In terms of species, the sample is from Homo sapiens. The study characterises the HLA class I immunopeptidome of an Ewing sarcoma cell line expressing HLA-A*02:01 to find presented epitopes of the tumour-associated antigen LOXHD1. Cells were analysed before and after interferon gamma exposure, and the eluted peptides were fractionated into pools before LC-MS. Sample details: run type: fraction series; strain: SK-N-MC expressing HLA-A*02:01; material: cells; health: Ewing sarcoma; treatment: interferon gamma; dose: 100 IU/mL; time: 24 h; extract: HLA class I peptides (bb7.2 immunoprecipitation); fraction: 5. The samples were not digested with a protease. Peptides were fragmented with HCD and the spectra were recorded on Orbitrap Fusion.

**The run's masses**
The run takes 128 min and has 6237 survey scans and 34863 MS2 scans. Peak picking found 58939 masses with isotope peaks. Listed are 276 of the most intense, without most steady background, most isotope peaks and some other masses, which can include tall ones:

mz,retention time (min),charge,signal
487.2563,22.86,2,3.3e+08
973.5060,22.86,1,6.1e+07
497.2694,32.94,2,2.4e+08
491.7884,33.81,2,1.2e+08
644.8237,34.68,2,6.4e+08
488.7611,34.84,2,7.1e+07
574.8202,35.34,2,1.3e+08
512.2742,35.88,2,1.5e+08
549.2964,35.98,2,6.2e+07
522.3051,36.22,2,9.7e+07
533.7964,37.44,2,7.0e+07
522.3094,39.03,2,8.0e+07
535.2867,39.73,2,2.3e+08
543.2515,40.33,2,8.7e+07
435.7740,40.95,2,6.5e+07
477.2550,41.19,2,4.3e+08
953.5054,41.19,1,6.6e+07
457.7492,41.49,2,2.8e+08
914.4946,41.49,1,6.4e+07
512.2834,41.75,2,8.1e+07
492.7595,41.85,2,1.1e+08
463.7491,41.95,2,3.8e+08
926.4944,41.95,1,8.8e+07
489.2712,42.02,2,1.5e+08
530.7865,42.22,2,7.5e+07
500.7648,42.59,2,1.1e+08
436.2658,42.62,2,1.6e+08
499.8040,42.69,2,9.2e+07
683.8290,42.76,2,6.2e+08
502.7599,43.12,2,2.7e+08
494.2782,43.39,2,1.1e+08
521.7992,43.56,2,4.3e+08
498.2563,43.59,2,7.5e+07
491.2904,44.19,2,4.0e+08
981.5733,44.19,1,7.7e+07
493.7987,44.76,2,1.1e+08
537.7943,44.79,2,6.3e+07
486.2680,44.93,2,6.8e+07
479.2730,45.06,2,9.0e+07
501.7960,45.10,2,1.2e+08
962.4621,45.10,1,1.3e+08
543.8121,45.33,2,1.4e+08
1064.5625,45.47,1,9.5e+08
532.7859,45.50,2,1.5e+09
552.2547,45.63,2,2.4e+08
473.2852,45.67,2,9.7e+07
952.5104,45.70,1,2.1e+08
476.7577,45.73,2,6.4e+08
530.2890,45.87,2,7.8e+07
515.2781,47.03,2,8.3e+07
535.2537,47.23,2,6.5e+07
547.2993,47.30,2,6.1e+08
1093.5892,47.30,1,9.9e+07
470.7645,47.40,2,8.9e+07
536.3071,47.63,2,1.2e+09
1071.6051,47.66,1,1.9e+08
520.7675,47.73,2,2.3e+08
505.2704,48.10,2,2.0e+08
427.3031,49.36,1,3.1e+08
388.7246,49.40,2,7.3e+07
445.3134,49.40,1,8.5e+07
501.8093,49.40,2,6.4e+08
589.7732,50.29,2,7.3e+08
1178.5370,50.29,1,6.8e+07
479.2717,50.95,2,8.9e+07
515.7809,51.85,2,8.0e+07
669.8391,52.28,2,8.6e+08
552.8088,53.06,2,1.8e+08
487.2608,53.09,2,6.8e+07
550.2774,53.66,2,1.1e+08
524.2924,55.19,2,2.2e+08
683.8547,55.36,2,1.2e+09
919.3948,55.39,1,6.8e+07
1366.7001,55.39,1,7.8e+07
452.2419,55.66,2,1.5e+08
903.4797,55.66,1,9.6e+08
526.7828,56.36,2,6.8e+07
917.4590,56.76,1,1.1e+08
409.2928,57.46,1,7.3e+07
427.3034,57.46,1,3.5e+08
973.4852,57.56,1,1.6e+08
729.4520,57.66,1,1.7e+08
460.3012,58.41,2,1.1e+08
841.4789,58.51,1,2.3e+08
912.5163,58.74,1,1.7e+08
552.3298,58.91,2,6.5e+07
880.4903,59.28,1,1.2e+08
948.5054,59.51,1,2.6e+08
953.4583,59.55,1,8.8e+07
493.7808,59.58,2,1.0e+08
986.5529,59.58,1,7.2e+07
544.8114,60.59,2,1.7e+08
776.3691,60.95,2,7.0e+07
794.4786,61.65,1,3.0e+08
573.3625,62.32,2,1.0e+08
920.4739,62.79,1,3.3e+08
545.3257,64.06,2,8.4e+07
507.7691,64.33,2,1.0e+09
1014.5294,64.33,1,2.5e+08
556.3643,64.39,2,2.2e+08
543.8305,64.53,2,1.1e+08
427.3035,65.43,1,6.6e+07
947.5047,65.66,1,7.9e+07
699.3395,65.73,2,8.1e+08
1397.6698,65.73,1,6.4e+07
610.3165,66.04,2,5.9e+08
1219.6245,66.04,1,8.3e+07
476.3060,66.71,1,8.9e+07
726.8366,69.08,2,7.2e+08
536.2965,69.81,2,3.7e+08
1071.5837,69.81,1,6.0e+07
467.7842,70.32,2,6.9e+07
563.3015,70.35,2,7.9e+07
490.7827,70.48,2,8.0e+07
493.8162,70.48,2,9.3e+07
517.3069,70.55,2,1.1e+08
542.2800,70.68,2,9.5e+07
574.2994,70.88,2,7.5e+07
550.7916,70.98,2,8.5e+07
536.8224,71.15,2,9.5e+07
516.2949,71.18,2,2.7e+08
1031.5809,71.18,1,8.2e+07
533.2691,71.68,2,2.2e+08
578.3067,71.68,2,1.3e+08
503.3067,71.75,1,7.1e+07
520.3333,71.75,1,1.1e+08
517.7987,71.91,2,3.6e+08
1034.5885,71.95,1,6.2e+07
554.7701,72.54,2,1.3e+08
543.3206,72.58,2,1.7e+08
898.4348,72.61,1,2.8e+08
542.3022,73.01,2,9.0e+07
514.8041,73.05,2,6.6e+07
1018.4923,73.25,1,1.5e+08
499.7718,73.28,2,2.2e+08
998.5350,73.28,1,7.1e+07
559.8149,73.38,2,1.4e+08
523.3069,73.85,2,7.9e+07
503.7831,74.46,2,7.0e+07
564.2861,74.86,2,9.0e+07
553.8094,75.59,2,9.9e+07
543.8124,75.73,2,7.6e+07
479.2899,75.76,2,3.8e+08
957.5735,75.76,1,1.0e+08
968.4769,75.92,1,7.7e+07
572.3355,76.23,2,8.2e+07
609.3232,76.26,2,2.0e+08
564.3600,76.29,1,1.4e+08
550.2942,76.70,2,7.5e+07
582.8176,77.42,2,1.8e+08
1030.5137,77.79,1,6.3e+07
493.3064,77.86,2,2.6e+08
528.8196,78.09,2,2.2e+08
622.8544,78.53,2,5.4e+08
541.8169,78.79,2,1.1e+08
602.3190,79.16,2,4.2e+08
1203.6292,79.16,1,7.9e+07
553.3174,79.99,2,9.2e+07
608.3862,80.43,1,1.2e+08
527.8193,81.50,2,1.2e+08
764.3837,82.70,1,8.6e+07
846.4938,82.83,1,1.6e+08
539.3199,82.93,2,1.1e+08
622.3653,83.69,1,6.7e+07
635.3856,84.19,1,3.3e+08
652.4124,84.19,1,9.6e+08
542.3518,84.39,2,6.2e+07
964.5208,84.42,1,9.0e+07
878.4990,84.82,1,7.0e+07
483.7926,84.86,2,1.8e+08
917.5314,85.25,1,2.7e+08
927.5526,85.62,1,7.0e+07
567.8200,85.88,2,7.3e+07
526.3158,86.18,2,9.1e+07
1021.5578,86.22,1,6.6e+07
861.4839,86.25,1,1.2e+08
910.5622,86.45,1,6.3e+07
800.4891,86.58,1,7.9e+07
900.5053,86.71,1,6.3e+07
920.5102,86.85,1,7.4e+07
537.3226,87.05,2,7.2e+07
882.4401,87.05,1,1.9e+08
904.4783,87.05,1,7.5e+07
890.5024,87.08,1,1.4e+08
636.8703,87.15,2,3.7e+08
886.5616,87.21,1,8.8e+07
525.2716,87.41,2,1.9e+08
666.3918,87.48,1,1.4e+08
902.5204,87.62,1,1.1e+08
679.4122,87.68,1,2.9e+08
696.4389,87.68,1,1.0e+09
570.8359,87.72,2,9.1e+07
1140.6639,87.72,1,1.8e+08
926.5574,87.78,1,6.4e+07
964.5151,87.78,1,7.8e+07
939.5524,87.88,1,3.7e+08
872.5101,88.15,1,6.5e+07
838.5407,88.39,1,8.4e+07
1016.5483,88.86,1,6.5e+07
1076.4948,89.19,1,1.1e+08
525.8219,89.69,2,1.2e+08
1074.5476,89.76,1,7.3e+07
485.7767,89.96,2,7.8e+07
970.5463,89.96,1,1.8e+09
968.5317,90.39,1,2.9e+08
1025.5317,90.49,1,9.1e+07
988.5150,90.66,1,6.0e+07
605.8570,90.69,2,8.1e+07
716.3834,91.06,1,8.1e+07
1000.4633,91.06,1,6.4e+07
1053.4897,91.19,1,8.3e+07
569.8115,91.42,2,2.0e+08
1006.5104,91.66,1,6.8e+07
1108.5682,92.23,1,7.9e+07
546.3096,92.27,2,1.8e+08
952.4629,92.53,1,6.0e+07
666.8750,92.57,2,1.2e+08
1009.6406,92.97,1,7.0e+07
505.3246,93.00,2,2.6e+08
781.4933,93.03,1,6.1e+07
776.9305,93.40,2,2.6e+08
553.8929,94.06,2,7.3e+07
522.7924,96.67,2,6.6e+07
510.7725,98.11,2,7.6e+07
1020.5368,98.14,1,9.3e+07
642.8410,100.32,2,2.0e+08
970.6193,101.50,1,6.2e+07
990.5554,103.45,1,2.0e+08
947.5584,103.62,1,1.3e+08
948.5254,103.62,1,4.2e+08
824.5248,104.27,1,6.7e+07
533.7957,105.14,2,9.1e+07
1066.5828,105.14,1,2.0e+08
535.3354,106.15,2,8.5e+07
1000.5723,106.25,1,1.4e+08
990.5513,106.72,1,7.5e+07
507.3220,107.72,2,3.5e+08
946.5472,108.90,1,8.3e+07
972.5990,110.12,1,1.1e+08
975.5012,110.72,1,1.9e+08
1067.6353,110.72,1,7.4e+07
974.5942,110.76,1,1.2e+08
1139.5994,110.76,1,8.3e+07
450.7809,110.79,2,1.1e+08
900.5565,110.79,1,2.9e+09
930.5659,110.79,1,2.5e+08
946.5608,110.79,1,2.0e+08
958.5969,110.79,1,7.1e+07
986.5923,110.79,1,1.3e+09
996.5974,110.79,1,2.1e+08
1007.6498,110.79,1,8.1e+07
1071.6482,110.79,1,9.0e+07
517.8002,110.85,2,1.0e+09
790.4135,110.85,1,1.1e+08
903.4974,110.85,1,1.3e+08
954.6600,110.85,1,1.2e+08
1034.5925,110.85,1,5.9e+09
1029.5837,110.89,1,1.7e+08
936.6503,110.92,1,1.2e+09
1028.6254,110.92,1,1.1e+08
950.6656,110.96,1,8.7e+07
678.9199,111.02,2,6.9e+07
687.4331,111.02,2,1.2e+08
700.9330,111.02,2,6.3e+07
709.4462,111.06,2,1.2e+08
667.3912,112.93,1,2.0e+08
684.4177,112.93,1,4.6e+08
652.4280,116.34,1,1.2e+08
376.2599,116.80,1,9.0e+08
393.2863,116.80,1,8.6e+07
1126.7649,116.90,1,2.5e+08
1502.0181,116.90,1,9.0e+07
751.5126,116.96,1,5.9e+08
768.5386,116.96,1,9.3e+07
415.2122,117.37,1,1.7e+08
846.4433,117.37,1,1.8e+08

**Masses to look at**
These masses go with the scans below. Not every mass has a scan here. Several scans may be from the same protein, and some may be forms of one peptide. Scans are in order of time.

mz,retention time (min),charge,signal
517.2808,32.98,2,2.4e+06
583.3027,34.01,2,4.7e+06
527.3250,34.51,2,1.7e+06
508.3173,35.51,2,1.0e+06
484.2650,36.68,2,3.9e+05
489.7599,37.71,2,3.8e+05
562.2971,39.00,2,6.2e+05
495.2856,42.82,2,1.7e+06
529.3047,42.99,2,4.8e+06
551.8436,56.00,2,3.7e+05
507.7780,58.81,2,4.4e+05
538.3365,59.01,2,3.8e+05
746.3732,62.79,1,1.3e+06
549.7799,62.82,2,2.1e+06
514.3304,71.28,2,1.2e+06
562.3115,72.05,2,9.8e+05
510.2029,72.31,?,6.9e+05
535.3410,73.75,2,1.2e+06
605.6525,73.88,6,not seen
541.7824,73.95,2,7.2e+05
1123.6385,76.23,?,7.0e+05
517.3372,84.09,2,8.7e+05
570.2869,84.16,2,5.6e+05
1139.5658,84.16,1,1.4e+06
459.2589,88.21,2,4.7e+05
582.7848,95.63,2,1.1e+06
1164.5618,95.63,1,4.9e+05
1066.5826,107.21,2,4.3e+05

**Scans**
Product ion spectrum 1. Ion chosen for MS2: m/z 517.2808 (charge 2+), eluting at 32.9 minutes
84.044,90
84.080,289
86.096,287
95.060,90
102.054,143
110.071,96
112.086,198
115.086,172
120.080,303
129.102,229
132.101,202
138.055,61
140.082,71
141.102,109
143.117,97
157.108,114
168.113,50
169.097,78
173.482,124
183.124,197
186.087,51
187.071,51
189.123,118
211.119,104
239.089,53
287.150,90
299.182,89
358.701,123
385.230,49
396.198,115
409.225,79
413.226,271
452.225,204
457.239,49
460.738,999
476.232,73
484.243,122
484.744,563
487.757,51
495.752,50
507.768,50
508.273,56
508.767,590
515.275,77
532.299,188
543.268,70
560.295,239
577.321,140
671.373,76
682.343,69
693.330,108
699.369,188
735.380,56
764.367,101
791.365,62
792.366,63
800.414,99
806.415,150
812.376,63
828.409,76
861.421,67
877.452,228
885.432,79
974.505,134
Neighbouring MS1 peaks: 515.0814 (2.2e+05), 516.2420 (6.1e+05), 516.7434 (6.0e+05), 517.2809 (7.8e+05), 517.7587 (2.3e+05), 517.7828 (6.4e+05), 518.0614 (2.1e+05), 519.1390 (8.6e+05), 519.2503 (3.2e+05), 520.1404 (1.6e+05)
Leading candidate: RAANFREGL [confident]
Peaks accounted for: immonium E-H2O 84.044, immonium L/I 86.096, immonium E 102.054, immonium R-NH3 112.086, immonium F 120.080, y_1 132.101, y_2 189.123, b_2-NH3 211.119, b_3 299.182, b_6^2 358.701, a_4 385.230, b_4-NH3 396.198, b_4 413.226, y_4-NH3 457.239, prec-H2O^2 508.273, prec-NH3^2 508.767, a_5 532.299, b_5-NH3 543.268, b_5 560.295, b_6-NH3 699.369, y_6 735.380, y_7 806.415, b_7-NH3 828.409, y_8 877.452, b_8-NH3 885.432

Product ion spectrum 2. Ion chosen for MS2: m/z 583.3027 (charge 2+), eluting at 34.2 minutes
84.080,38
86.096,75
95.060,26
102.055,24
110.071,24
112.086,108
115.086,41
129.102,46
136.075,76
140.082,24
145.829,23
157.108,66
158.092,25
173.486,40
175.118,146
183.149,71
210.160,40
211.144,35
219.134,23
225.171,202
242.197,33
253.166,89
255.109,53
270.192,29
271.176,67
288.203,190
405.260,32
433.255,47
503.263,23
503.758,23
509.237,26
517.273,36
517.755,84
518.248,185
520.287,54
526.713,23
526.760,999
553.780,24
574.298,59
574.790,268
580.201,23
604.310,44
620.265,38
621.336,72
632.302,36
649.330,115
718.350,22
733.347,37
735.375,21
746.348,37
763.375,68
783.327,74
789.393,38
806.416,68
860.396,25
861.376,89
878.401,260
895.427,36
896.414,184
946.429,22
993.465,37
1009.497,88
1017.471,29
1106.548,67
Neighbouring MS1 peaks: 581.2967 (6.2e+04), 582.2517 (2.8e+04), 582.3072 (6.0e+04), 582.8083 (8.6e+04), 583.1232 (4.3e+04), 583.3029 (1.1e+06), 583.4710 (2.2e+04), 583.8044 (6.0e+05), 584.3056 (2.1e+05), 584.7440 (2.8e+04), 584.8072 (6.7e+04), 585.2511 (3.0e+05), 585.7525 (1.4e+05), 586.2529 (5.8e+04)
Leading candidate: no confident match

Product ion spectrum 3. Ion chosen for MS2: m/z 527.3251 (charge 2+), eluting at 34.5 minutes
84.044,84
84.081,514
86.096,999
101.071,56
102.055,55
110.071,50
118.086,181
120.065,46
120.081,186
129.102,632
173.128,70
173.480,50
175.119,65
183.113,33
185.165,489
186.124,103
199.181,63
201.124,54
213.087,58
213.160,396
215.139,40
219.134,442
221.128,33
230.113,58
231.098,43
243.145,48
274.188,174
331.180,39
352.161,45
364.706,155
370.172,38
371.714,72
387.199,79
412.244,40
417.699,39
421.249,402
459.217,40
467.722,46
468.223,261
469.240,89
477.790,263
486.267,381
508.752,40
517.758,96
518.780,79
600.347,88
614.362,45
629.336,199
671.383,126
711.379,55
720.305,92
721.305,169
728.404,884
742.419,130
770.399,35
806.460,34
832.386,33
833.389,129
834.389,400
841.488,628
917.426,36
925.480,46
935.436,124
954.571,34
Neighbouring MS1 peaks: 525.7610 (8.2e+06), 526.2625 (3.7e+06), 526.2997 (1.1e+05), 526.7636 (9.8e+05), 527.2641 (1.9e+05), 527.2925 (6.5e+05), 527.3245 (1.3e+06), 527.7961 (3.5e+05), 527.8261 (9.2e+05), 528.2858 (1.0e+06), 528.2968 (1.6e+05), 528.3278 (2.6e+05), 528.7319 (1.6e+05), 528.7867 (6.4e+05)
Leading candidate: VLIGGKPDRV [confident]
Peaks accounted for: immonium K-NH3 84.081, immonium L/I 86.096, y_1 118.086, a_2 185.165, int GK 186.124, int PD 213.087, b_2 213.160, int GGK 243.145, y_2 274.188, y_7^2 364.706, y_8-H2O^2 412.244, y_8^2 421.249, y_4-NH3 469.240, y_9^2 477.790, y_4 486.267, y_5 614.362, y_6 671.383, y_7-NH3 711.379, y_7 728.404, y_8 841.488, y_9 954.571

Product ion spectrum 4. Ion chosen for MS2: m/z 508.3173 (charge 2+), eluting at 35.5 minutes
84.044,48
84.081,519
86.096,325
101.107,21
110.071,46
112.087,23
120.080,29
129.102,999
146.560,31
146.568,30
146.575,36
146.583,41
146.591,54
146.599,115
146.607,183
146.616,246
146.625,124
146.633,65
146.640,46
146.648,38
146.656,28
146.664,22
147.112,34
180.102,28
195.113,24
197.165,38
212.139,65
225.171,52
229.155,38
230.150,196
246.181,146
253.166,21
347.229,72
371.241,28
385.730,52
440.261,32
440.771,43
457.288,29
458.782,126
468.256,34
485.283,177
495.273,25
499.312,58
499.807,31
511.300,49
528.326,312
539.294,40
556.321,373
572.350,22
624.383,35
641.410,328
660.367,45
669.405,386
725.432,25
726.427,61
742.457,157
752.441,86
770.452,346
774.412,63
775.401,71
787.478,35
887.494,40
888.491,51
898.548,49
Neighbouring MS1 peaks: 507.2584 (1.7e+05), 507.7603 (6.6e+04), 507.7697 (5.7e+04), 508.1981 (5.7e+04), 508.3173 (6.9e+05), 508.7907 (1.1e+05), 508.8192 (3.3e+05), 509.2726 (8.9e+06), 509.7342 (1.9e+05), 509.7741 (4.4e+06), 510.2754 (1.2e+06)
Leading candidate: RITNAITKV [confident]
Peaks accounted for: immonium K-NH3 84.081, immonium L/I 86.096, immonium K 101.107, immonium R-NH3 112.087, y_2-NH3 229.155, y_2 246.181, b_2-NH3 253.166, y_3 347.229, b_3 371.241, b_7^2 385.730, b_8-H2O^2 440.771, a_4 457.288, b_4-NH3 468.256, b_4 485.283, prec-H2O^2 499.312, prec-NH3^2 499.807, a_5 528.326, b_5-NH3 539.294, b_5 556.321, a_6 641.410, b_6 669.405, a_7 742.457, b_7-H2O 752.441, b_7 770.452, b_8 898.548

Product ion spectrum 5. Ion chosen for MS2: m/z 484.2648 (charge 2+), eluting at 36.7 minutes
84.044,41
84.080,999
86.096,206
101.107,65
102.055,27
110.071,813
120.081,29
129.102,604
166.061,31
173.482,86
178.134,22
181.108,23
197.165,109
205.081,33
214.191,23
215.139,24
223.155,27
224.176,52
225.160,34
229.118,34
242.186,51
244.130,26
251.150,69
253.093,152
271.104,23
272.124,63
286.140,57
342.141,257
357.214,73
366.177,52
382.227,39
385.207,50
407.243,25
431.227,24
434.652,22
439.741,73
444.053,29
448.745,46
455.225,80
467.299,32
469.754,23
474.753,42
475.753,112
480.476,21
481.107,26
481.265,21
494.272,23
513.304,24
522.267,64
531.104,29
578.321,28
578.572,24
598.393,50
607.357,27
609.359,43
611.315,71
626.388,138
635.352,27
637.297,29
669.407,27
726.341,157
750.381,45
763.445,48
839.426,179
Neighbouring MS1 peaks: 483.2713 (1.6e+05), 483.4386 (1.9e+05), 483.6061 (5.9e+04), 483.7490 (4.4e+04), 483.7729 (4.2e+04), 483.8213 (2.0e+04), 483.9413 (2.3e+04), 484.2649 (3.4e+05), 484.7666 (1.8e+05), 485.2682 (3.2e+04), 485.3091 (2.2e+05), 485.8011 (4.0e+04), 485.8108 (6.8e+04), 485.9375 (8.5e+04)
Leading candidate: KLDGVLHDA [confident]
Peaks accounted for: immonium K-NH3 84.080, immonium L/I 86.096, a_1 101.107, immonium H 110.071, y_2 205.081, a_2 214.191, int LH-CO 223.155, b_2-H2O 224.176, b_2-NH3 225.160, int LD 229.118, b_2 242.186, int LH 251.150, int HD 253.093, int DGV 272.124, int LDG 286.140, y_3 342.141, b_3 357.214, int LHD 366.177, b_7^2 382.227, int LDGV 385.207, int GVLH 407.243, b_8-NH3^2 431.227, b_8^2 439.741, y_4 455.225, prec-NH3^2 475.753, b_5 513.304, a_6 598.393, b_6-NH3 609.359, y_6 611.315, b_6 626.388, y_7 726.341, b_7 763.445, y_8 839.426

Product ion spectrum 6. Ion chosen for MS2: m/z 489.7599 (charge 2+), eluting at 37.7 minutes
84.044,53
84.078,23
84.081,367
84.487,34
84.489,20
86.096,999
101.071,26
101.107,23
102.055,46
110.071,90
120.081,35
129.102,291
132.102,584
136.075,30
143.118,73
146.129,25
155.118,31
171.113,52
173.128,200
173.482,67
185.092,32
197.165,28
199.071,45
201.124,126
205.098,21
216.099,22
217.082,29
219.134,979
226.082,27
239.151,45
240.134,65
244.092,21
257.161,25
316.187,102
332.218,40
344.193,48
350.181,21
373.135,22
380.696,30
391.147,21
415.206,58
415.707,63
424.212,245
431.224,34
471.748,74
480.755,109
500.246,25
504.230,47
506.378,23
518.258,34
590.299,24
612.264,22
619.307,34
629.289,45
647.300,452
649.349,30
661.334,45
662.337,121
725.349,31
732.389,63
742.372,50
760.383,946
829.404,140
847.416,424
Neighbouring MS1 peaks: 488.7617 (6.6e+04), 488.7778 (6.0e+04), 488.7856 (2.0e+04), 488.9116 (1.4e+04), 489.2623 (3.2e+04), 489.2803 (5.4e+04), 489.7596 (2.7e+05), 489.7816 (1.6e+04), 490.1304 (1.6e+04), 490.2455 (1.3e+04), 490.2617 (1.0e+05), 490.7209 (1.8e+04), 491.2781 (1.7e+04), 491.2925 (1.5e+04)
Leading candidate: KQSSSEISL [confident]
Peaks accounted for: immonium E-H2O 84.044, immonium K-NH3 84.081, immonium L/I 86.096, immonium Q 101.071, a_1 101.107, immonium E 102.055, y_1 132.102, int SE-H2O 199.071, y_2-H2O 201.124, int QS 216.099, int SE 217.082, y_2 219.134, b_2-H2O 239.151, b_2-NH3 240.134, b_2 257.161, y_3 332.218, b_3 344.193, b_7^2 380.696, int SSSE 391.147, b_8-H2O^2 415.206, b_8^2 424.212, b_4 431.224, prec-H2O^2 480.755, b_5-H2O 500.246, b_5 518.258, a_6 619.307, b_6-H2O 629.289, b_6 647.300, a_7 732.389, b_7-H2O 742.372, b_7 760.383, b_8-H2O 829.404, b_8 847.416

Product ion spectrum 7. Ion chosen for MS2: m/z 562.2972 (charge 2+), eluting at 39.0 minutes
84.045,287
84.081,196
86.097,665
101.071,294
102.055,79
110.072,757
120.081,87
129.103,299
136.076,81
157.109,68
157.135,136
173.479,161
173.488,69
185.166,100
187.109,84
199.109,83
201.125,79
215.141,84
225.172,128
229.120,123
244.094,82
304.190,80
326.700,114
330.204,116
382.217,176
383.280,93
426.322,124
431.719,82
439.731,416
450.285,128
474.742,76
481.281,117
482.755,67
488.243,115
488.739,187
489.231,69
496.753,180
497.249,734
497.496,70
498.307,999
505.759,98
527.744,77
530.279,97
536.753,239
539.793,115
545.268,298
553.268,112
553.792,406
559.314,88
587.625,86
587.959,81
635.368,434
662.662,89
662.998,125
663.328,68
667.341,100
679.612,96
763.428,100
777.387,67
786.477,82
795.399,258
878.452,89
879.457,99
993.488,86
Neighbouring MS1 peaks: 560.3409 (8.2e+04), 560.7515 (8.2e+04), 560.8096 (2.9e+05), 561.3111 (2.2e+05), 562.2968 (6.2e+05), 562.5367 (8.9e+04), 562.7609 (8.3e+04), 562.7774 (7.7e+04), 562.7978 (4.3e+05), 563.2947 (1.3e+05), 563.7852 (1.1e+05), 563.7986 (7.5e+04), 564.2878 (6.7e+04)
Leading candidate: RLLDHQDNI [confident]
Peaks accounted for: immonium Q-NH3 84.045, immonium L/I 86.097, immonium Q 101.071, immonium H 110.072, y_2-NH3 229.120, int QD 244.094, b_6^2 382.217, b_3 383.280, b_7^2 439.731, b_4-NH3 481.281, b_8-NH3^2 488.243, y_4 489.231, b_8^2 496.753, b_4 498.307, prec-NH3^2 553.792, b_5 635.368, b_6 763.428, b_7 878.452, b_7 isotope 879.457
Probable co-eluting peptide: ELMRHQPTL, 2+, precursor 562.80. Ions: y_3 330.204, b_4 530.279, b_5 667.341, b_6 795.399

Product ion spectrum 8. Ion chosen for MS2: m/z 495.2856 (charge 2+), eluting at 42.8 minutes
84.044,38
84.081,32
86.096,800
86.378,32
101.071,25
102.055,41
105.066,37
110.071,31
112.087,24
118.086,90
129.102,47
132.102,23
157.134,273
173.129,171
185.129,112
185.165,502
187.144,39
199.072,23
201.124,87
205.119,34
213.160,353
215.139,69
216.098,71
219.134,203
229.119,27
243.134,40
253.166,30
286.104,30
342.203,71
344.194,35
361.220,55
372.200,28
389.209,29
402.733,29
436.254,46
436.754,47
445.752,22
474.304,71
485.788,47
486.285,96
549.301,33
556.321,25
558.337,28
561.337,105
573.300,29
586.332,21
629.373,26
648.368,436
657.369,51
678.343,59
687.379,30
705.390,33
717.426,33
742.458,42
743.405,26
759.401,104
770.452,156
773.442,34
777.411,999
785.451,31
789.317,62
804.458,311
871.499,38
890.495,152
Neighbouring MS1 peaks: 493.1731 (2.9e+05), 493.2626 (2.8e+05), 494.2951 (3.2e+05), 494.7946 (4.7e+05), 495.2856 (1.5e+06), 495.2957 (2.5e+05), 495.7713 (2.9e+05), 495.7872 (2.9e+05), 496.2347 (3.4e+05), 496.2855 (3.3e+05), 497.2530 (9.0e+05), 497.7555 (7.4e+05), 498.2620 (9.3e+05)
Leading candidate: VLESSIRSV [confident]
Peaks accounted for: immonium E-H2O 84.044, immonium L/I 86.096, immonium E 102.055, immonium R-NH3 112.087, y_1 118.086, int SI-CO 173.129, a_2 185.165, int SI 201.124, y_2 205.119, b_2 213.160, int LE-CO 215.139, int LE 243.134, b_3 342.203, y_3-NH3 344.194, y_3 361.220, y_7^2 389.209, y_8^2 445.752, y_4 474.304, prec-H2O^2 486.285, y_5 561.337, y_6 648.368, y_7-H2O 759.401, y_7 777.411, b_7 785.451, y_8 890.495
Probable co-eluting peptide: ALSQRTITV, 2+, precursor 494.79. Ions: b_2 185.129, y_2 219.134, b_5 556.321, b_6 657.369, y_6 717.426, b_7 770.452, y_7 804.458, b_8 871.499

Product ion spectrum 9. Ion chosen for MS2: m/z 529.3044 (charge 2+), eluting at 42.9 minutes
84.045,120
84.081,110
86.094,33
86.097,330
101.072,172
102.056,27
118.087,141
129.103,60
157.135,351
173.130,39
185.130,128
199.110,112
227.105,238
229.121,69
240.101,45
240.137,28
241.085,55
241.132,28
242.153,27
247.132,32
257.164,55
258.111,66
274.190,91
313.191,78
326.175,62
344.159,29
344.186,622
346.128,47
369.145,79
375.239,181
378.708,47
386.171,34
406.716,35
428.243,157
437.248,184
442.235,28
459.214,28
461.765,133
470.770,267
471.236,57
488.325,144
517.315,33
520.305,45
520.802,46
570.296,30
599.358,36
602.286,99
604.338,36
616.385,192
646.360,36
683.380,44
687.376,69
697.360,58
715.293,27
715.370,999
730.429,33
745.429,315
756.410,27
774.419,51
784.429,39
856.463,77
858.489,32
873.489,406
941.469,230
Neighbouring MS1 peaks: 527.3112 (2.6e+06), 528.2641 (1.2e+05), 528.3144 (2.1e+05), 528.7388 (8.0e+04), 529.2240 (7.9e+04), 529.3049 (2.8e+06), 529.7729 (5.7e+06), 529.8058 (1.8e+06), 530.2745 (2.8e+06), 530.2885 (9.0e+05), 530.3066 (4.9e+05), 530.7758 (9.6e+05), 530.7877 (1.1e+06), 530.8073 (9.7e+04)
Leading candidate: AIQEQITRV [confident]
Peaks accounted for: immonium E-H2O 84.045, immonium L/I 86.097, immonium Q 101.072, immonium E 102.056, y_1 118.087, a_2 157.135, b_2 185.130, int QE-H2O 240.101, int IQ 242.153, y_2-NH3 257.164, int QE 258.111, y_2 274.190, b_3 313.191, y_3 375.239, int QEQ 386.171, y_7-H2O^2 428.243, y_7^2 437.248, b_4 442.235, b_8-H2O^2 461.765, b_8^2 470.770, y_4 488.325, prec-H2O^2 520.305, prec-NH3^2 520.802, b_5 570.296, y_5-NH3 599.358, y_5 616.385, b_6 683.380, y_6 745.429, b_7 784.429, y_7-NH3 856.463, y_7 873.489
Probable co-eluting peptide: KQSEEIPEV, 2+, precursor 529.77. Ions: y_2 247.132, y_3 344.186, b_5 602.286, b_6 715.370, b_8 941.469

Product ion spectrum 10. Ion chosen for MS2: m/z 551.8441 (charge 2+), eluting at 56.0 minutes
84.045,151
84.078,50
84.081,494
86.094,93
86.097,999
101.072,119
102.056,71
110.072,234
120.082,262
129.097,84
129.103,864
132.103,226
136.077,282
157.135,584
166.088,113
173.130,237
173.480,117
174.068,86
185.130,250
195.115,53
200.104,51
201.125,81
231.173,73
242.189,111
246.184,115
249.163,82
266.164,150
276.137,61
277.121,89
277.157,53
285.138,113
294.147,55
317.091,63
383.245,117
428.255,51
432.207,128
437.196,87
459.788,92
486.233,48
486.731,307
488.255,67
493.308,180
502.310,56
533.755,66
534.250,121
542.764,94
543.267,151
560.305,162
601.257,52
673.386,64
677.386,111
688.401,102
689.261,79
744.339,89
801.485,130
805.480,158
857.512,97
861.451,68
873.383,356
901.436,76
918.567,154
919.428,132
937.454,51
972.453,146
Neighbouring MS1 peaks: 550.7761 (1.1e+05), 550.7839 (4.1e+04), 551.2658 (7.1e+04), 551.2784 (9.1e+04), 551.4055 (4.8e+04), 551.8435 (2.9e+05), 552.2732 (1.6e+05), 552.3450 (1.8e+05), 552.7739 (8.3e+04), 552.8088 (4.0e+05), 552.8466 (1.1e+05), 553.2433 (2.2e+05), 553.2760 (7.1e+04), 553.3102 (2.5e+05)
Leading candidate: AILKFFHKV [confident]
Peaks accounted for: immonium K-NH3 84.081, immonium L/I 86.097, immonium H 110.072, immonium F 120.082, a_2 157.135, b_2 185.130, y_2 246.184, y_3 383.245, int FFH 432.207, y_7^2 459.788, b_8^2 493.308, int KFFH 560.305, y_5 677.386, y_6 805.480, b_7 857.512, y_7 918.567

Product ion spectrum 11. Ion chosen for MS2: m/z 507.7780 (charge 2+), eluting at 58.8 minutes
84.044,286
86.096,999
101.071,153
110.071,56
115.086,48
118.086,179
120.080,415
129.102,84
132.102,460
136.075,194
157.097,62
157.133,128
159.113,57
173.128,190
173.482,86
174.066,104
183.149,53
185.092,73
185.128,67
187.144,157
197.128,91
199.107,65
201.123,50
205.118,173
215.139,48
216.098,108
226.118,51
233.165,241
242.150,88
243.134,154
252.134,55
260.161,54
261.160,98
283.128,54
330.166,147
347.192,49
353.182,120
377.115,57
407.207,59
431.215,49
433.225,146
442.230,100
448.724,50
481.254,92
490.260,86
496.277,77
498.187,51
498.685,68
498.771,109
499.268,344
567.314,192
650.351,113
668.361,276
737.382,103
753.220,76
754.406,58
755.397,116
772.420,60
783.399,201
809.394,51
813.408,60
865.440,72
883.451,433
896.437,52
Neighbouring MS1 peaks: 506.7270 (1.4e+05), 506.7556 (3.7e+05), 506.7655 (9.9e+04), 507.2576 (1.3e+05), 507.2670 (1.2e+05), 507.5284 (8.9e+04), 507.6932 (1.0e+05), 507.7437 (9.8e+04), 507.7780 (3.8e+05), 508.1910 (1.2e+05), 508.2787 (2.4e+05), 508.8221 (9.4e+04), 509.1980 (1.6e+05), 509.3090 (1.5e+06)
Leading candidate: LPSPTATSQL [confident]
Peaks accounted for: immonium Q-NH3 84.044, immonium L/I 86.096, immonium Q 101.071, y_1 132.102, int PS-CO 157.097, a_2 183.149, int PS 185.092, int PT 199.107, int SQ 216.098, y_2-H2O 242.150, y_2-NH3 243.134, y_2 260.161, y_3-NH3 330.166, y_3 347.192, y_4-NH3 431.215, b_5 496.277, prec-H2O^2 498.771, prec-NH3^2 499.268, b_6 567.314, b_7-H2O 650.351, b_7 668.361, b_8-H2O 737.382, b_8 755.397, b_9-H2O 865.440, b_9 883.451

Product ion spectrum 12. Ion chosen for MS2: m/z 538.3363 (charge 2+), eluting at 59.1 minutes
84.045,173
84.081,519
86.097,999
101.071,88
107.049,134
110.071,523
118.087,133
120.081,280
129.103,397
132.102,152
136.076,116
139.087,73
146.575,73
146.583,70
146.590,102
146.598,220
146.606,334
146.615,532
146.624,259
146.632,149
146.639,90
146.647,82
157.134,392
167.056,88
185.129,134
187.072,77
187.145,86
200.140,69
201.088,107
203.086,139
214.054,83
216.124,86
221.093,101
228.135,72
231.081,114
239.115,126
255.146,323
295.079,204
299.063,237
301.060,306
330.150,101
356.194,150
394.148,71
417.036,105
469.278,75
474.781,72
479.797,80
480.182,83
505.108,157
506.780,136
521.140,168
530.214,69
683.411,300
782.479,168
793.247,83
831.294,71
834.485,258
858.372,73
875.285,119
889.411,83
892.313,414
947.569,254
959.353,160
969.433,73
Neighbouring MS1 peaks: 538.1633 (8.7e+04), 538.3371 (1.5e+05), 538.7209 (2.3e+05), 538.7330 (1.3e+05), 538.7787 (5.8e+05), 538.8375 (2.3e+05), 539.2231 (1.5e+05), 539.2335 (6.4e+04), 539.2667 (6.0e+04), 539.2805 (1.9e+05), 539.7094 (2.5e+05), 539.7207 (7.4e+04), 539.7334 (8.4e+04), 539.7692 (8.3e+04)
Leading candidate: KLNSRLFVV [probable]
Peaks accounted for: immonium K-NH3 84.081, immonium L/I 86.097, y_1 118.087, immonium F 120.081, b_8^2 479.797, y_7 834.485, y_8 947.569

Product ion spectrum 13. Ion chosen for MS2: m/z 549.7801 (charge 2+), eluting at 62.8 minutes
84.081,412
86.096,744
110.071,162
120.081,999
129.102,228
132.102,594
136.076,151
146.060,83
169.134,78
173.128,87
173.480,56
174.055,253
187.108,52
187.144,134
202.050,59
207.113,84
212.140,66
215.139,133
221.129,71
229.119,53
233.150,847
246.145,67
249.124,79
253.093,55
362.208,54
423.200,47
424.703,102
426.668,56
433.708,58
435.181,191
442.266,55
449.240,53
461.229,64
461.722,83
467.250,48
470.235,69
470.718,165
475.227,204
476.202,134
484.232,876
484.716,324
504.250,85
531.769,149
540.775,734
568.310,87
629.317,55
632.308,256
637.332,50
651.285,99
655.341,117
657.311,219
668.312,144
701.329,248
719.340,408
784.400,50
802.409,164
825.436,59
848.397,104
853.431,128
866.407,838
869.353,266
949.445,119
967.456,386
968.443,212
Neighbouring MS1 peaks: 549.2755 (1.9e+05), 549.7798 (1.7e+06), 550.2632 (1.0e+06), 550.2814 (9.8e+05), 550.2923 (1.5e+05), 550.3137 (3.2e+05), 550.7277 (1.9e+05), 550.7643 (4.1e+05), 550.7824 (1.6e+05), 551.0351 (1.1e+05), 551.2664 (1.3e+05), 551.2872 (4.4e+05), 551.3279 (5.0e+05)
Leading candidate: KM(ox)LDGASFTL [confident]
Peaks accounted for: immonium K-NH3 84.081, immonium L/I 86.096, immonium F 120.081, y_1 132.102, b_2-CH4SO 212.140, y_2-H2O 215.139, int FT-CO 221.129, int LD 229.119, y_2 233.150, int FT 249.124, y_3-H2O 362.208, b_8-H2O^2 424.703, b_8^2 433.708, y_4-H2O 449.240, y_4 467.250, b_9-H2O^2 475.227, b_9^2 484.232, b_4 504.250, prec-H2O^2 540.775, b_6-CH4SO 568.310, b_6 632.308, b_7-CH4SO 655.341, b_7-H2O 701.329, b_7 719.340, b_8-CH4SO 802.409, b_8-H2O 848.397, b_8 866.407, b_9-H2O 949.445, b_9 967.456

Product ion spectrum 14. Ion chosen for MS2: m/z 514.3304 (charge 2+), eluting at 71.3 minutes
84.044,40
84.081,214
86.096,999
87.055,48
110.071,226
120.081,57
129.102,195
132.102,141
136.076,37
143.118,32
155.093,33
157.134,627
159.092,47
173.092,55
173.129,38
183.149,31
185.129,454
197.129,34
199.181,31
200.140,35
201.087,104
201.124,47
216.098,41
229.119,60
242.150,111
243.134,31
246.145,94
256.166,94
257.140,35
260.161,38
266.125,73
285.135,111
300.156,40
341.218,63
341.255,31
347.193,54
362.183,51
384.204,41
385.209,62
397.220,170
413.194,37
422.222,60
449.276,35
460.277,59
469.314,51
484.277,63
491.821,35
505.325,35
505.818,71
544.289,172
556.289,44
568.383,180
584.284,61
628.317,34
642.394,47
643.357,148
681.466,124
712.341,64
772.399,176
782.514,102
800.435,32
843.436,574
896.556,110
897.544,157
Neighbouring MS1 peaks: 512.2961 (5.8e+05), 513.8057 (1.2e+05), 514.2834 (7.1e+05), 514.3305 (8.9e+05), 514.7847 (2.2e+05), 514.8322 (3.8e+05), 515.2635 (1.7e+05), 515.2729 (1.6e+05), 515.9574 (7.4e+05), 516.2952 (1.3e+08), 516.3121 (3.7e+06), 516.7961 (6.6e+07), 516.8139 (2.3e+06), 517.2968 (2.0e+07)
Leading candidate: KVLQVLTNI [confident]
Peaks accounted for: immonium Q-NH3 84.044, immonium K-NH3 84.081, immonium L/I 86.096, immonium N 87.055, y_1 132.102, y_2-NH3 229.119, y_2 246.145, int VLQ 341.218, b_3 341.255, y_3 347.193, y_4 460.277, b_4 469.314, prec-H2O^2 505.325, prec-NH3^2 505.818, b_5 568.383, b_6 681.466, b_7 782.514, b_8 896.556

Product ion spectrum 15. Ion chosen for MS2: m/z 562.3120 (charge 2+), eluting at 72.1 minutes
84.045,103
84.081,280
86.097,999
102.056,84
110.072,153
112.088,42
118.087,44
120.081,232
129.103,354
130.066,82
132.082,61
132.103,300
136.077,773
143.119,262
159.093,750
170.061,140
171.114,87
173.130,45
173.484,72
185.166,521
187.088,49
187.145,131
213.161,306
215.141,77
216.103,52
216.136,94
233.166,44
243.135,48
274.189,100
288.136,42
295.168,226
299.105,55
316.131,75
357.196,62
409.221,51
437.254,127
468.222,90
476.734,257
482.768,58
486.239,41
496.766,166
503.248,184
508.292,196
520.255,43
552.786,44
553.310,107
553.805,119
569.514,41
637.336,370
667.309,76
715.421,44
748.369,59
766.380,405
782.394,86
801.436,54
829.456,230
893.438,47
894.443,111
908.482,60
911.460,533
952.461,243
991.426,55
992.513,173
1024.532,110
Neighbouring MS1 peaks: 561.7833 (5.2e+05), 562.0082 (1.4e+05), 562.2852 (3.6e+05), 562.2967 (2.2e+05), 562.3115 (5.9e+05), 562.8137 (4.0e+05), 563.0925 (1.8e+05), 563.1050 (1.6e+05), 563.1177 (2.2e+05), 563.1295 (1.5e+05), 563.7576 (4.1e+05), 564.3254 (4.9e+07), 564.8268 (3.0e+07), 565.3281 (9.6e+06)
Leading candidate: VLSKWTNYI [likely]; VIPRSFEYL [unlikely]
The evidence is split between these peptides.
Fragments explained for the leading candidate: immonium K-NH3 84.081, immonium L/I 86.097, y_1 132.103, immonium Y 136.077, immonium W 159.093, a_2 185.166, b_2 213.161, int SK 216.136, int WT 288.136, y_2 295.168, b_8^2 496.766, prec-H2O^2 553.310, prec-NH3^2 553.805, b_6 715.421, b_7 829.456, y_7-H2O 893.438, y_7-NH3 894.443, y_7 911.460, b_8 992.513, y_8 1024.532
Probable co-eluting peptide: GLWEEAYRV, 2+, precursor 561.78. Ions: y_1 118.087, b_2 171.114, y_2 274.189, b_3 357.196, y_3 437.254, b_4 486.239, y_4 508.292, y_5 637.336, y_6 766.380, y_7 952.461

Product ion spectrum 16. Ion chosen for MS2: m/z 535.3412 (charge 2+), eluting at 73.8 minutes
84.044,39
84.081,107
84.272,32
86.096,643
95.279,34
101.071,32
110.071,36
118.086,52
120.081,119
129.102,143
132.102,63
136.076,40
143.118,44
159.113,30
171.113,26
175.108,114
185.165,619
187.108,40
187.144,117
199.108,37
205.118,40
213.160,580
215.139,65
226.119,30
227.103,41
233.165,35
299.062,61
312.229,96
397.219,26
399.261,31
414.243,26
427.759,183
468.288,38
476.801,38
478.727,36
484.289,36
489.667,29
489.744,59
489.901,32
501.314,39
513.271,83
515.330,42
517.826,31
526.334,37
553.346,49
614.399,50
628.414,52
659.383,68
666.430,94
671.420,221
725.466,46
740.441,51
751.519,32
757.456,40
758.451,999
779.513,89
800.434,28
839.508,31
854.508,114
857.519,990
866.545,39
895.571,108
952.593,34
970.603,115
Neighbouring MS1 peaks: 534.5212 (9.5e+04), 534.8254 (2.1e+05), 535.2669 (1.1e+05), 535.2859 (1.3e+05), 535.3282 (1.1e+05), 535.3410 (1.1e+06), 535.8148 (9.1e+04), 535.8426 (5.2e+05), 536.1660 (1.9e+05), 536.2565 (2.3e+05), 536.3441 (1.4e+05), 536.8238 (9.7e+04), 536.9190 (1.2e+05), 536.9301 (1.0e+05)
Leading candidate: VLVSGLRGLGV [confident]
Peaks accounted for: immonium L/I 86.096, y_1 118.086, int GL-CO 143.118, int VS-CO 159.113, int GL 171.113, y_2 175.108, a_2 185.165, int VS 187.108, b_2 213.160, b_3 312.229, b_4 399.261, int SGLR 414.243, b_10-NH3^2 468.288, b_10^2 476.801, y_5-NH3 484.289, y_5 501.314, prec-H2O^2 526.334, y_6 614.399, y_7 671.420, b_7 725.466, y_8-H2O 740.441, y_8 758.451, y_9-H2O 839.508, y_9 857.519, b_9 895.571, b_10 952.593, y_10 970.603

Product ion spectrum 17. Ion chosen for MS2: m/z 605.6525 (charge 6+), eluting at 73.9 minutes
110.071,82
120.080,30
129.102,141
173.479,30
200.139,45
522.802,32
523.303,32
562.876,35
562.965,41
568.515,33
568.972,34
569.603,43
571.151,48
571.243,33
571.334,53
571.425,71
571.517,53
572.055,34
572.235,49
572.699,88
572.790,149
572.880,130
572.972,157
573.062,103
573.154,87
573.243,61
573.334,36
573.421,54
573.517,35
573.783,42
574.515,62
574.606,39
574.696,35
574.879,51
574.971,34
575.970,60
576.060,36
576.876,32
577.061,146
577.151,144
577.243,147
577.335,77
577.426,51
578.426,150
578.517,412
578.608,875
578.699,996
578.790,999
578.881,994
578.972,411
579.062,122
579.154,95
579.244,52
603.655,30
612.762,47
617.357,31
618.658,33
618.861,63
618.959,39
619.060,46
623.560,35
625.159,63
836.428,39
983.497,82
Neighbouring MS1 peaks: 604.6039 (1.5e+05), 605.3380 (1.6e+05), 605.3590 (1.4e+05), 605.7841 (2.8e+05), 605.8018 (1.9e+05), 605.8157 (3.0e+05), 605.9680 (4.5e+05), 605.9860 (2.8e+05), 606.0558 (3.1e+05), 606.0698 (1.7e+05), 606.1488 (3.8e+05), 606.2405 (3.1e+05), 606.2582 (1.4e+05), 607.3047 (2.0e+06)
Leading candidate: unknown

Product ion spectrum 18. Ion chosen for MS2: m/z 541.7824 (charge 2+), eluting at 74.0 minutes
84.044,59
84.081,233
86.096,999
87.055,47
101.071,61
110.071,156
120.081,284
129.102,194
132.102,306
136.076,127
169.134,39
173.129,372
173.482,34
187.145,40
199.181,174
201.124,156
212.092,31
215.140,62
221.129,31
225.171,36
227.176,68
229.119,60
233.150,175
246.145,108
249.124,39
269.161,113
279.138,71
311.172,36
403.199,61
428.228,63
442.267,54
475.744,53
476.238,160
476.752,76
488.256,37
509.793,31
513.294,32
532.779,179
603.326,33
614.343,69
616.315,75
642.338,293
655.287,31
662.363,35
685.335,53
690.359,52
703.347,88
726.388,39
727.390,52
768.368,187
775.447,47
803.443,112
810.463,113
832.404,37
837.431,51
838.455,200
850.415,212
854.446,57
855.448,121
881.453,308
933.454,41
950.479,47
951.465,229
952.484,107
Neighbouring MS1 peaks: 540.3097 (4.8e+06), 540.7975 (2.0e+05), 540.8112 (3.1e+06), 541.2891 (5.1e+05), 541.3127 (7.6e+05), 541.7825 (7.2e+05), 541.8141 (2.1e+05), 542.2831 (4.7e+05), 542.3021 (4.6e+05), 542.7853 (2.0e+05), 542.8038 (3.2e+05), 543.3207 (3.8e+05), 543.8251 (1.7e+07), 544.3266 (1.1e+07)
Against scan 13, this peptide measures about 16.00 Da lighter. The peaks in common include scan 13's y_1 and y_2. Moved by the same mass: scan 13's b_4 to 488.256, b_6 to 616.315, b_7 to 703.347, b_8 to 850.415, b_9 to 951.465.
Leading candidate: KMLDGASFTL [confident]
Peaks accounted for: immonium K-NH3 84.081, immonium L/I 86.096, immonium F 120.081, y_1 132.102, y_2-H2O 215.140, y_2 233.150, b_9^2 476.238, b_4 488.256, prec-H2O^2 532.779, b_6 616.315, b_7-H2O 685.335, b_7 703.347, b_8-H2O 832.404, b_8 850.415, b_9-H2O 933.454, b_9 951.465
Probable co-eluting peptide: RLWGEPVNL, 2+, precursor 542.30. Ions: y_2 246.145, y_4 442.267, b_4 513.294, b_5 642.338, b_7 838.455

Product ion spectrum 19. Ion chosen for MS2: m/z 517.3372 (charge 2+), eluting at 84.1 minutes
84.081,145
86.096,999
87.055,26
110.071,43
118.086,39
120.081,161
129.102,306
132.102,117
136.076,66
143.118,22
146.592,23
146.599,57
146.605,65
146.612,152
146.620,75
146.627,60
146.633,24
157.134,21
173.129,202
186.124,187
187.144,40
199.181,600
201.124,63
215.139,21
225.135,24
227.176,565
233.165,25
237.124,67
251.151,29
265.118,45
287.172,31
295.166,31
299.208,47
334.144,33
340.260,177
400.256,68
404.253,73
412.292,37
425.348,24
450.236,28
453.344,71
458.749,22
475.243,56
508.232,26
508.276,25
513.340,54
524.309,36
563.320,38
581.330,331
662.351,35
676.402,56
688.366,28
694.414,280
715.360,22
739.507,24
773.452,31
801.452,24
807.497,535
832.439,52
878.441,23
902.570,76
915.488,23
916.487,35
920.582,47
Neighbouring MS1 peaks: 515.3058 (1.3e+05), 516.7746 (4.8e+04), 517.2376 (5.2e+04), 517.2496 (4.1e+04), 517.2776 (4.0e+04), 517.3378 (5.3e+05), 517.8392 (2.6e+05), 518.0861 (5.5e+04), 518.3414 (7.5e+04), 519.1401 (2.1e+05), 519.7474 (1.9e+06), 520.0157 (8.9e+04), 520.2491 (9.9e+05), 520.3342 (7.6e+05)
Leading candidate: LLLLGKTYL [confident]
Peaks accounted for: immonium K-NH3 84.081, immonium L/I 86.096, y_1 132.102, immonium Y 136.076, int GK 186.124, a_2 199.181, b_2 227.176, int TY-CO 237.124, int TY 265.118, int GKT 287.172, y_2 295.166, int LGK 299.208, b_3 340.260, int LGKT 400.256, y_7^2 404.253, int LLGK 412.292, a_4 425.348, int GKTY 450.236, b_4 453.344, y_4 524.309, y_5-H2O 563.320, y_5 581.330, y_6-H2O 676.402, y_6 694.414, b_7 739.507, y_7 807.497, b_8 902.570, y_8 920.582

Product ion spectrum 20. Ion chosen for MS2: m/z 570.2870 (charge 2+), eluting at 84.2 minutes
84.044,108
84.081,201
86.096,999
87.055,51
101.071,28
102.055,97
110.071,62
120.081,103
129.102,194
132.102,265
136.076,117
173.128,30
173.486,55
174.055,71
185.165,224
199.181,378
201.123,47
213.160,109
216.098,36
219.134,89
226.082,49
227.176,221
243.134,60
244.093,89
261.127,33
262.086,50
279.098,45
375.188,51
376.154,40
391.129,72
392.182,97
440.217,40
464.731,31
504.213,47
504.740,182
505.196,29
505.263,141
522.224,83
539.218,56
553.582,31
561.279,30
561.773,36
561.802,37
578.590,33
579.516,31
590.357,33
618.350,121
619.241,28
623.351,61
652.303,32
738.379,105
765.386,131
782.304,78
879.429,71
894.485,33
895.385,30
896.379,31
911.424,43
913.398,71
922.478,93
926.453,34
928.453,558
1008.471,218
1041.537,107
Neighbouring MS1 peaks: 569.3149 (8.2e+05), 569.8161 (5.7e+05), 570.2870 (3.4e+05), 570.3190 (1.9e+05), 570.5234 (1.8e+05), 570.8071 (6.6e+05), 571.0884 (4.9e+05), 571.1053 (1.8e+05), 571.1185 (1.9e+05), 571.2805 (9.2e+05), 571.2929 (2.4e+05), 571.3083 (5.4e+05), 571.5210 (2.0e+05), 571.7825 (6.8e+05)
Leading candidate: IIYDIM(ox)NEL [confident]
Peaks accounted for: immonium E-H2O 84.044, immonium L/I 86.096, immonium N 87.055, immonium E 102.055, y_1 132.102, immonium Y 136.076, a_2 199.181, int NE-CO 216.098, int NE-H2O 226.082, b_2 227.176, y_2-H2O 243.134, int NE 244.093, int IM(ox) 261.127, int M(ox)N 262.086, int YD 279.098, y_3 375.188, int DIM(ox) 376.154, int M(ox)NE 391.129, int IYD 392.182, y_4-H2O 504.213, y_4-NH3 505.196, b_4 505.263, y_4 522.224, int YDIM(ox) 539.218, prec-H2O^2 561.279, prec-NH3^2 561.773, a_5 590.357, b_5 618.350, b_6 765.386, b_7 879.429, y_7-H2O 895.385, y_7-NH3 896.379, y_7 913.398, b_8 1008.471

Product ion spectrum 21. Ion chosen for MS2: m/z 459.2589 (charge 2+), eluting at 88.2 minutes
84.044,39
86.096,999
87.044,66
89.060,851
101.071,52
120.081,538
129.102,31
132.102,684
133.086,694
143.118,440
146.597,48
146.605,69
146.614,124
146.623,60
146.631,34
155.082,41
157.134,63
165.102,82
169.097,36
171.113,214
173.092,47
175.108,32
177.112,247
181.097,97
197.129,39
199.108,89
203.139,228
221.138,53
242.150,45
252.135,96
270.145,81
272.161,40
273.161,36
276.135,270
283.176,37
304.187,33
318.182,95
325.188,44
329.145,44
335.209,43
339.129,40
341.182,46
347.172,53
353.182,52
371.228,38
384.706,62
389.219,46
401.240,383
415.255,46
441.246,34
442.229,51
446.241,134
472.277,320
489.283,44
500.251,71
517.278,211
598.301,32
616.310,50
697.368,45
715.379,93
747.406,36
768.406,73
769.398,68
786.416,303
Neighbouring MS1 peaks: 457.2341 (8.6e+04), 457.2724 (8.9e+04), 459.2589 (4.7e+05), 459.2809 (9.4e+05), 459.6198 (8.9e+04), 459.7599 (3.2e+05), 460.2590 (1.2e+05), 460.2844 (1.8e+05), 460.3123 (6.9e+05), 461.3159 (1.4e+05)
Leading candidate: GLFQAPTAL [confident]
Peaks accounted for: immonium Q-NH3 84.044, immonium L/I 86.096, immonium Q 101.071, immonium F 120.081, y_1 132.102, a_2 143.118, int TA-H2O 155.082, int AP 169.097, b_2 171.113, int TA 173.092, int PT-H2O 181.097, int PT 199.108, y_2 203.139, int APT-H2O 252.135, int APT 270.145, int FQ 276.135, y_3 304.187, b_3 318.182, int APTA 341.182, int FQA 347.172, int LFQ 389.219, y_4 401.240, b_4 446.241, y_5 472.277, a_5 489.283, b_5-NH3 500.251, b_5 517.278, b_7-H2O 697.368, b_7 715.379, y_7 747.406, b_8-H2O 768.406, b_8 786.416

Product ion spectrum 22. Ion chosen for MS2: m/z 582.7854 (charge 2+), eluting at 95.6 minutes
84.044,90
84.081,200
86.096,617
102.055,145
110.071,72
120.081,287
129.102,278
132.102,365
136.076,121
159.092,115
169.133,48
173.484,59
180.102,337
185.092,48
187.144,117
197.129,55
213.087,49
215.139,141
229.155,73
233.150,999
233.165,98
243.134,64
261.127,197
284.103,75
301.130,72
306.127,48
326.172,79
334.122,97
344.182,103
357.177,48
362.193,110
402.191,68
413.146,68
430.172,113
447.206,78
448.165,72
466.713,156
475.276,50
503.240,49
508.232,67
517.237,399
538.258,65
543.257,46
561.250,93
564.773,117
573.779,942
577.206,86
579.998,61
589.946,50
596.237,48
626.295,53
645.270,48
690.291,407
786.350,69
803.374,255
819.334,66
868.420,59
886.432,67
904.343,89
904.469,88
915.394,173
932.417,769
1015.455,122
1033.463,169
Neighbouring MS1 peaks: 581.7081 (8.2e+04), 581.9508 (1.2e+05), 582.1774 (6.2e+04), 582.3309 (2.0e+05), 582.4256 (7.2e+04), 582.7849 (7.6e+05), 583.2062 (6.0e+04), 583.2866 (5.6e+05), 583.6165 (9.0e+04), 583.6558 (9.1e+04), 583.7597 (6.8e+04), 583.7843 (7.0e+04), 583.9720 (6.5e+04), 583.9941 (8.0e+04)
Leading candidate: IM(ox)WNELETL [confident]
Peaks accounted for: immonium E-H2O 84.044, immonium L/I 86.096, immonium E 102.055, y_1 132.102, immonium W 159.092, b_2-CH4SO 197.129, y_2-H2O 215.139, y_2 233.150, int EL 243.134, b_2 261.127, int WN 301.130, int M(ox)W-CO 306.127, int M(ox)W 334.122, y_3-H2O 344.182, int NEL 357.177, y_3 362.193, int WNE 430.172, b_3 447.206, int M(ox)WN 448.165, y_4 475.276, int WNEL 543.257, b_4 561.250, prec-H2O^2 573.779, int M(ox)WNE 577.206, b_5-CH4SO 626.295, b_5 690.291, b_6-NH3 786.350, b_6 803.374, b_7-CH4SO 868.420, y_7-H2O 886.432, b_7-NH3 915.394, b_7 932.417, b_8-H2O 1015.455, b_8 1033.463

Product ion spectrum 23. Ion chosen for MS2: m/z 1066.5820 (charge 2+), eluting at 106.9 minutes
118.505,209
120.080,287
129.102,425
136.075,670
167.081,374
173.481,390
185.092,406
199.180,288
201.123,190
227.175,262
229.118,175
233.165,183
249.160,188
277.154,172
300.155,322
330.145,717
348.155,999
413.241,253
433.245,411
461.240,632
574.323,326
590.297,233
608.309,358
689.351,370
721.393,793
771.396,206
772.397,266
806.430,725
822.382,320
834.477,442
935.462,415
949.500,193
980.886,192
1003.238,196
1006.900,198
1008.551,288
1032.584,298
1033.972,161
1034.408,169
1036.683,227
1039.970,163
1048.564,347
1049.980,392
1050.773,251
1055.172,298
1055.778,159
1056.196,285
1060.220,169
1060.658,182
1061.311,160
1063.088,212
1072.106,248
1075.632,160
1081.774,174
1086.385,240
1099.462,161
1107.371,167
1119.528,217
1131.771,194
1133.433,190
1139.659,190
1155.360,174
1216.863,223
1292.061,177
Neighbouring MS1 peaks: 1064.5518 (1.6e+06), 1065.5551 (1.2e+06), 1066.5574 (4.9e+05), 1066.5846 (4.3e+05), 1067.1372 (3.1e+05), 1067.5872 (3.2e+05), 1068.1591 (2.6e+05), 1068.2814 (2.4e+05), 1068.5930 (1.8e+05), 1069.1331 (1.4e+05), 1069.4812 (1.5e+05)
Leading candidate: unassigned

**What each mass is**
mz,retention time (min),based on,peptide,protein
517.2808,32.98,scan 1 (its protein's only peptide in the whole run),RAANFREGL,AHR (rests on one peptide)
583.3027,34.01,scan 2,unknown,-
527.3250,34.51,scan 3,VLIGGKPDRV,HNRNPK
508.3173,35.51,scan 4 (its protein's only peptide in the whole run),RITNAITKV,POLQ (rests on one peptide)
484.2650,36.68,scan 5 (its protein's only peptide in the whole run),KLDGVLHDA,KIF9 (rests on one peptide)
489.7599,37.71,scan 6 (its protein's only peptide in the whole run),KQSSSEISL,PRRC2A (rests on one peptide)
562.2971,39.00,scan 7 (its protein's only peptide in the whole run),RLLDHQDNI,WDR41 (rests on one peptide)
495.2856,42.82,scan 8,VLESSIRSV,CNOT1
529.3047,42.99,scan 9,AIQEQITRV,CNOT1
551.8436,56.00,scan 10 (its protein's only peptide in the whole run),AILKFFHKV,TBC1D24 (rests on one peptide)
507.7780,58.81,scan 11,LPSPTATSQL,HNRNPK
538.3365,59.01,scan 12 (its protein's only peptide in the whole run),KLNSRLFVV,CRY2 (rests on one peptide)
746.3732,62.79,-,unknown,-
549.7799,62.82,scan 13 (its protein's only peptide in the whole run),KM(ox)LDGASFTL,NECAB3 (rests on one peptide)
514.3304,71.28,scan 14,KVLQVLTNI,ORC3
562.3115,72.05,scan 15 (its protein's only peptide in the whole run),VLSKWTNYI (uncertain),"CERT1, if the peptide is right (rests on one peptide)"
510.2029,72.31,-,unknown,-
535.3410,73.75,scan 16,VLVSGLRGLGV,UBA1
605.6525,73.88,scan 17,unknown,-
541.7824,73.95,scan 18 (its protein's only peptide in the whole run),KMLDGASFTL,NECAB3 (rests on one peptide)
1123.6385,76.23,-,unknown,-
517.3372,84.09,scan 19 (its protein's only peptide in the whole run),LLLLGKTYL,RMDN1 (rests on one peptide)
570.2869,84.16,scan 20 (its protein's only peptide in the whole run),IIYDIM(ox)NEL,PTCD3 (rests on one peptide)
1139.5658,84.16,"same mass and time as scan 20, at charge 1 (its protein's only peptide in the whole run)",IIYDIM(ox)NEL,PTCD3 (rests on one peptide)
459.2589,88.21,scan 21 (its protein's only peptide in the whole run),GLFQAPTAL,OGFOD2 (rests on one peptide)
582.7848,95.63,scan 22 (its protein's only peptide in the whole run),IM(ox)WNELETL,INTS13 (rests on one peptide)
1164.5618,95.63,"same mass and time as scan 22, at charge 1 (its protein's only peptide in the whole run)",IM(ox)WNELETL,INTS13 (rests on one peptide)
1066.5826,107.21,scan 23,unknown,-

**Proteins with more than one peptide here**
- Scans 3 and 11: 2 peptides of Heterogeneous nuclear ribonucleoprotein K (HNRNPK, P61978). These scans cover residues 114-123 and 193-202 of its 463 residues.
- Scans 8 and 9: 2 peptides of CCR4-NOT transcription complex subunit 1 (CNOT1, A5YKK6). These scans cover residues 1242-1250 and 2299-2307 of its 2376 residues.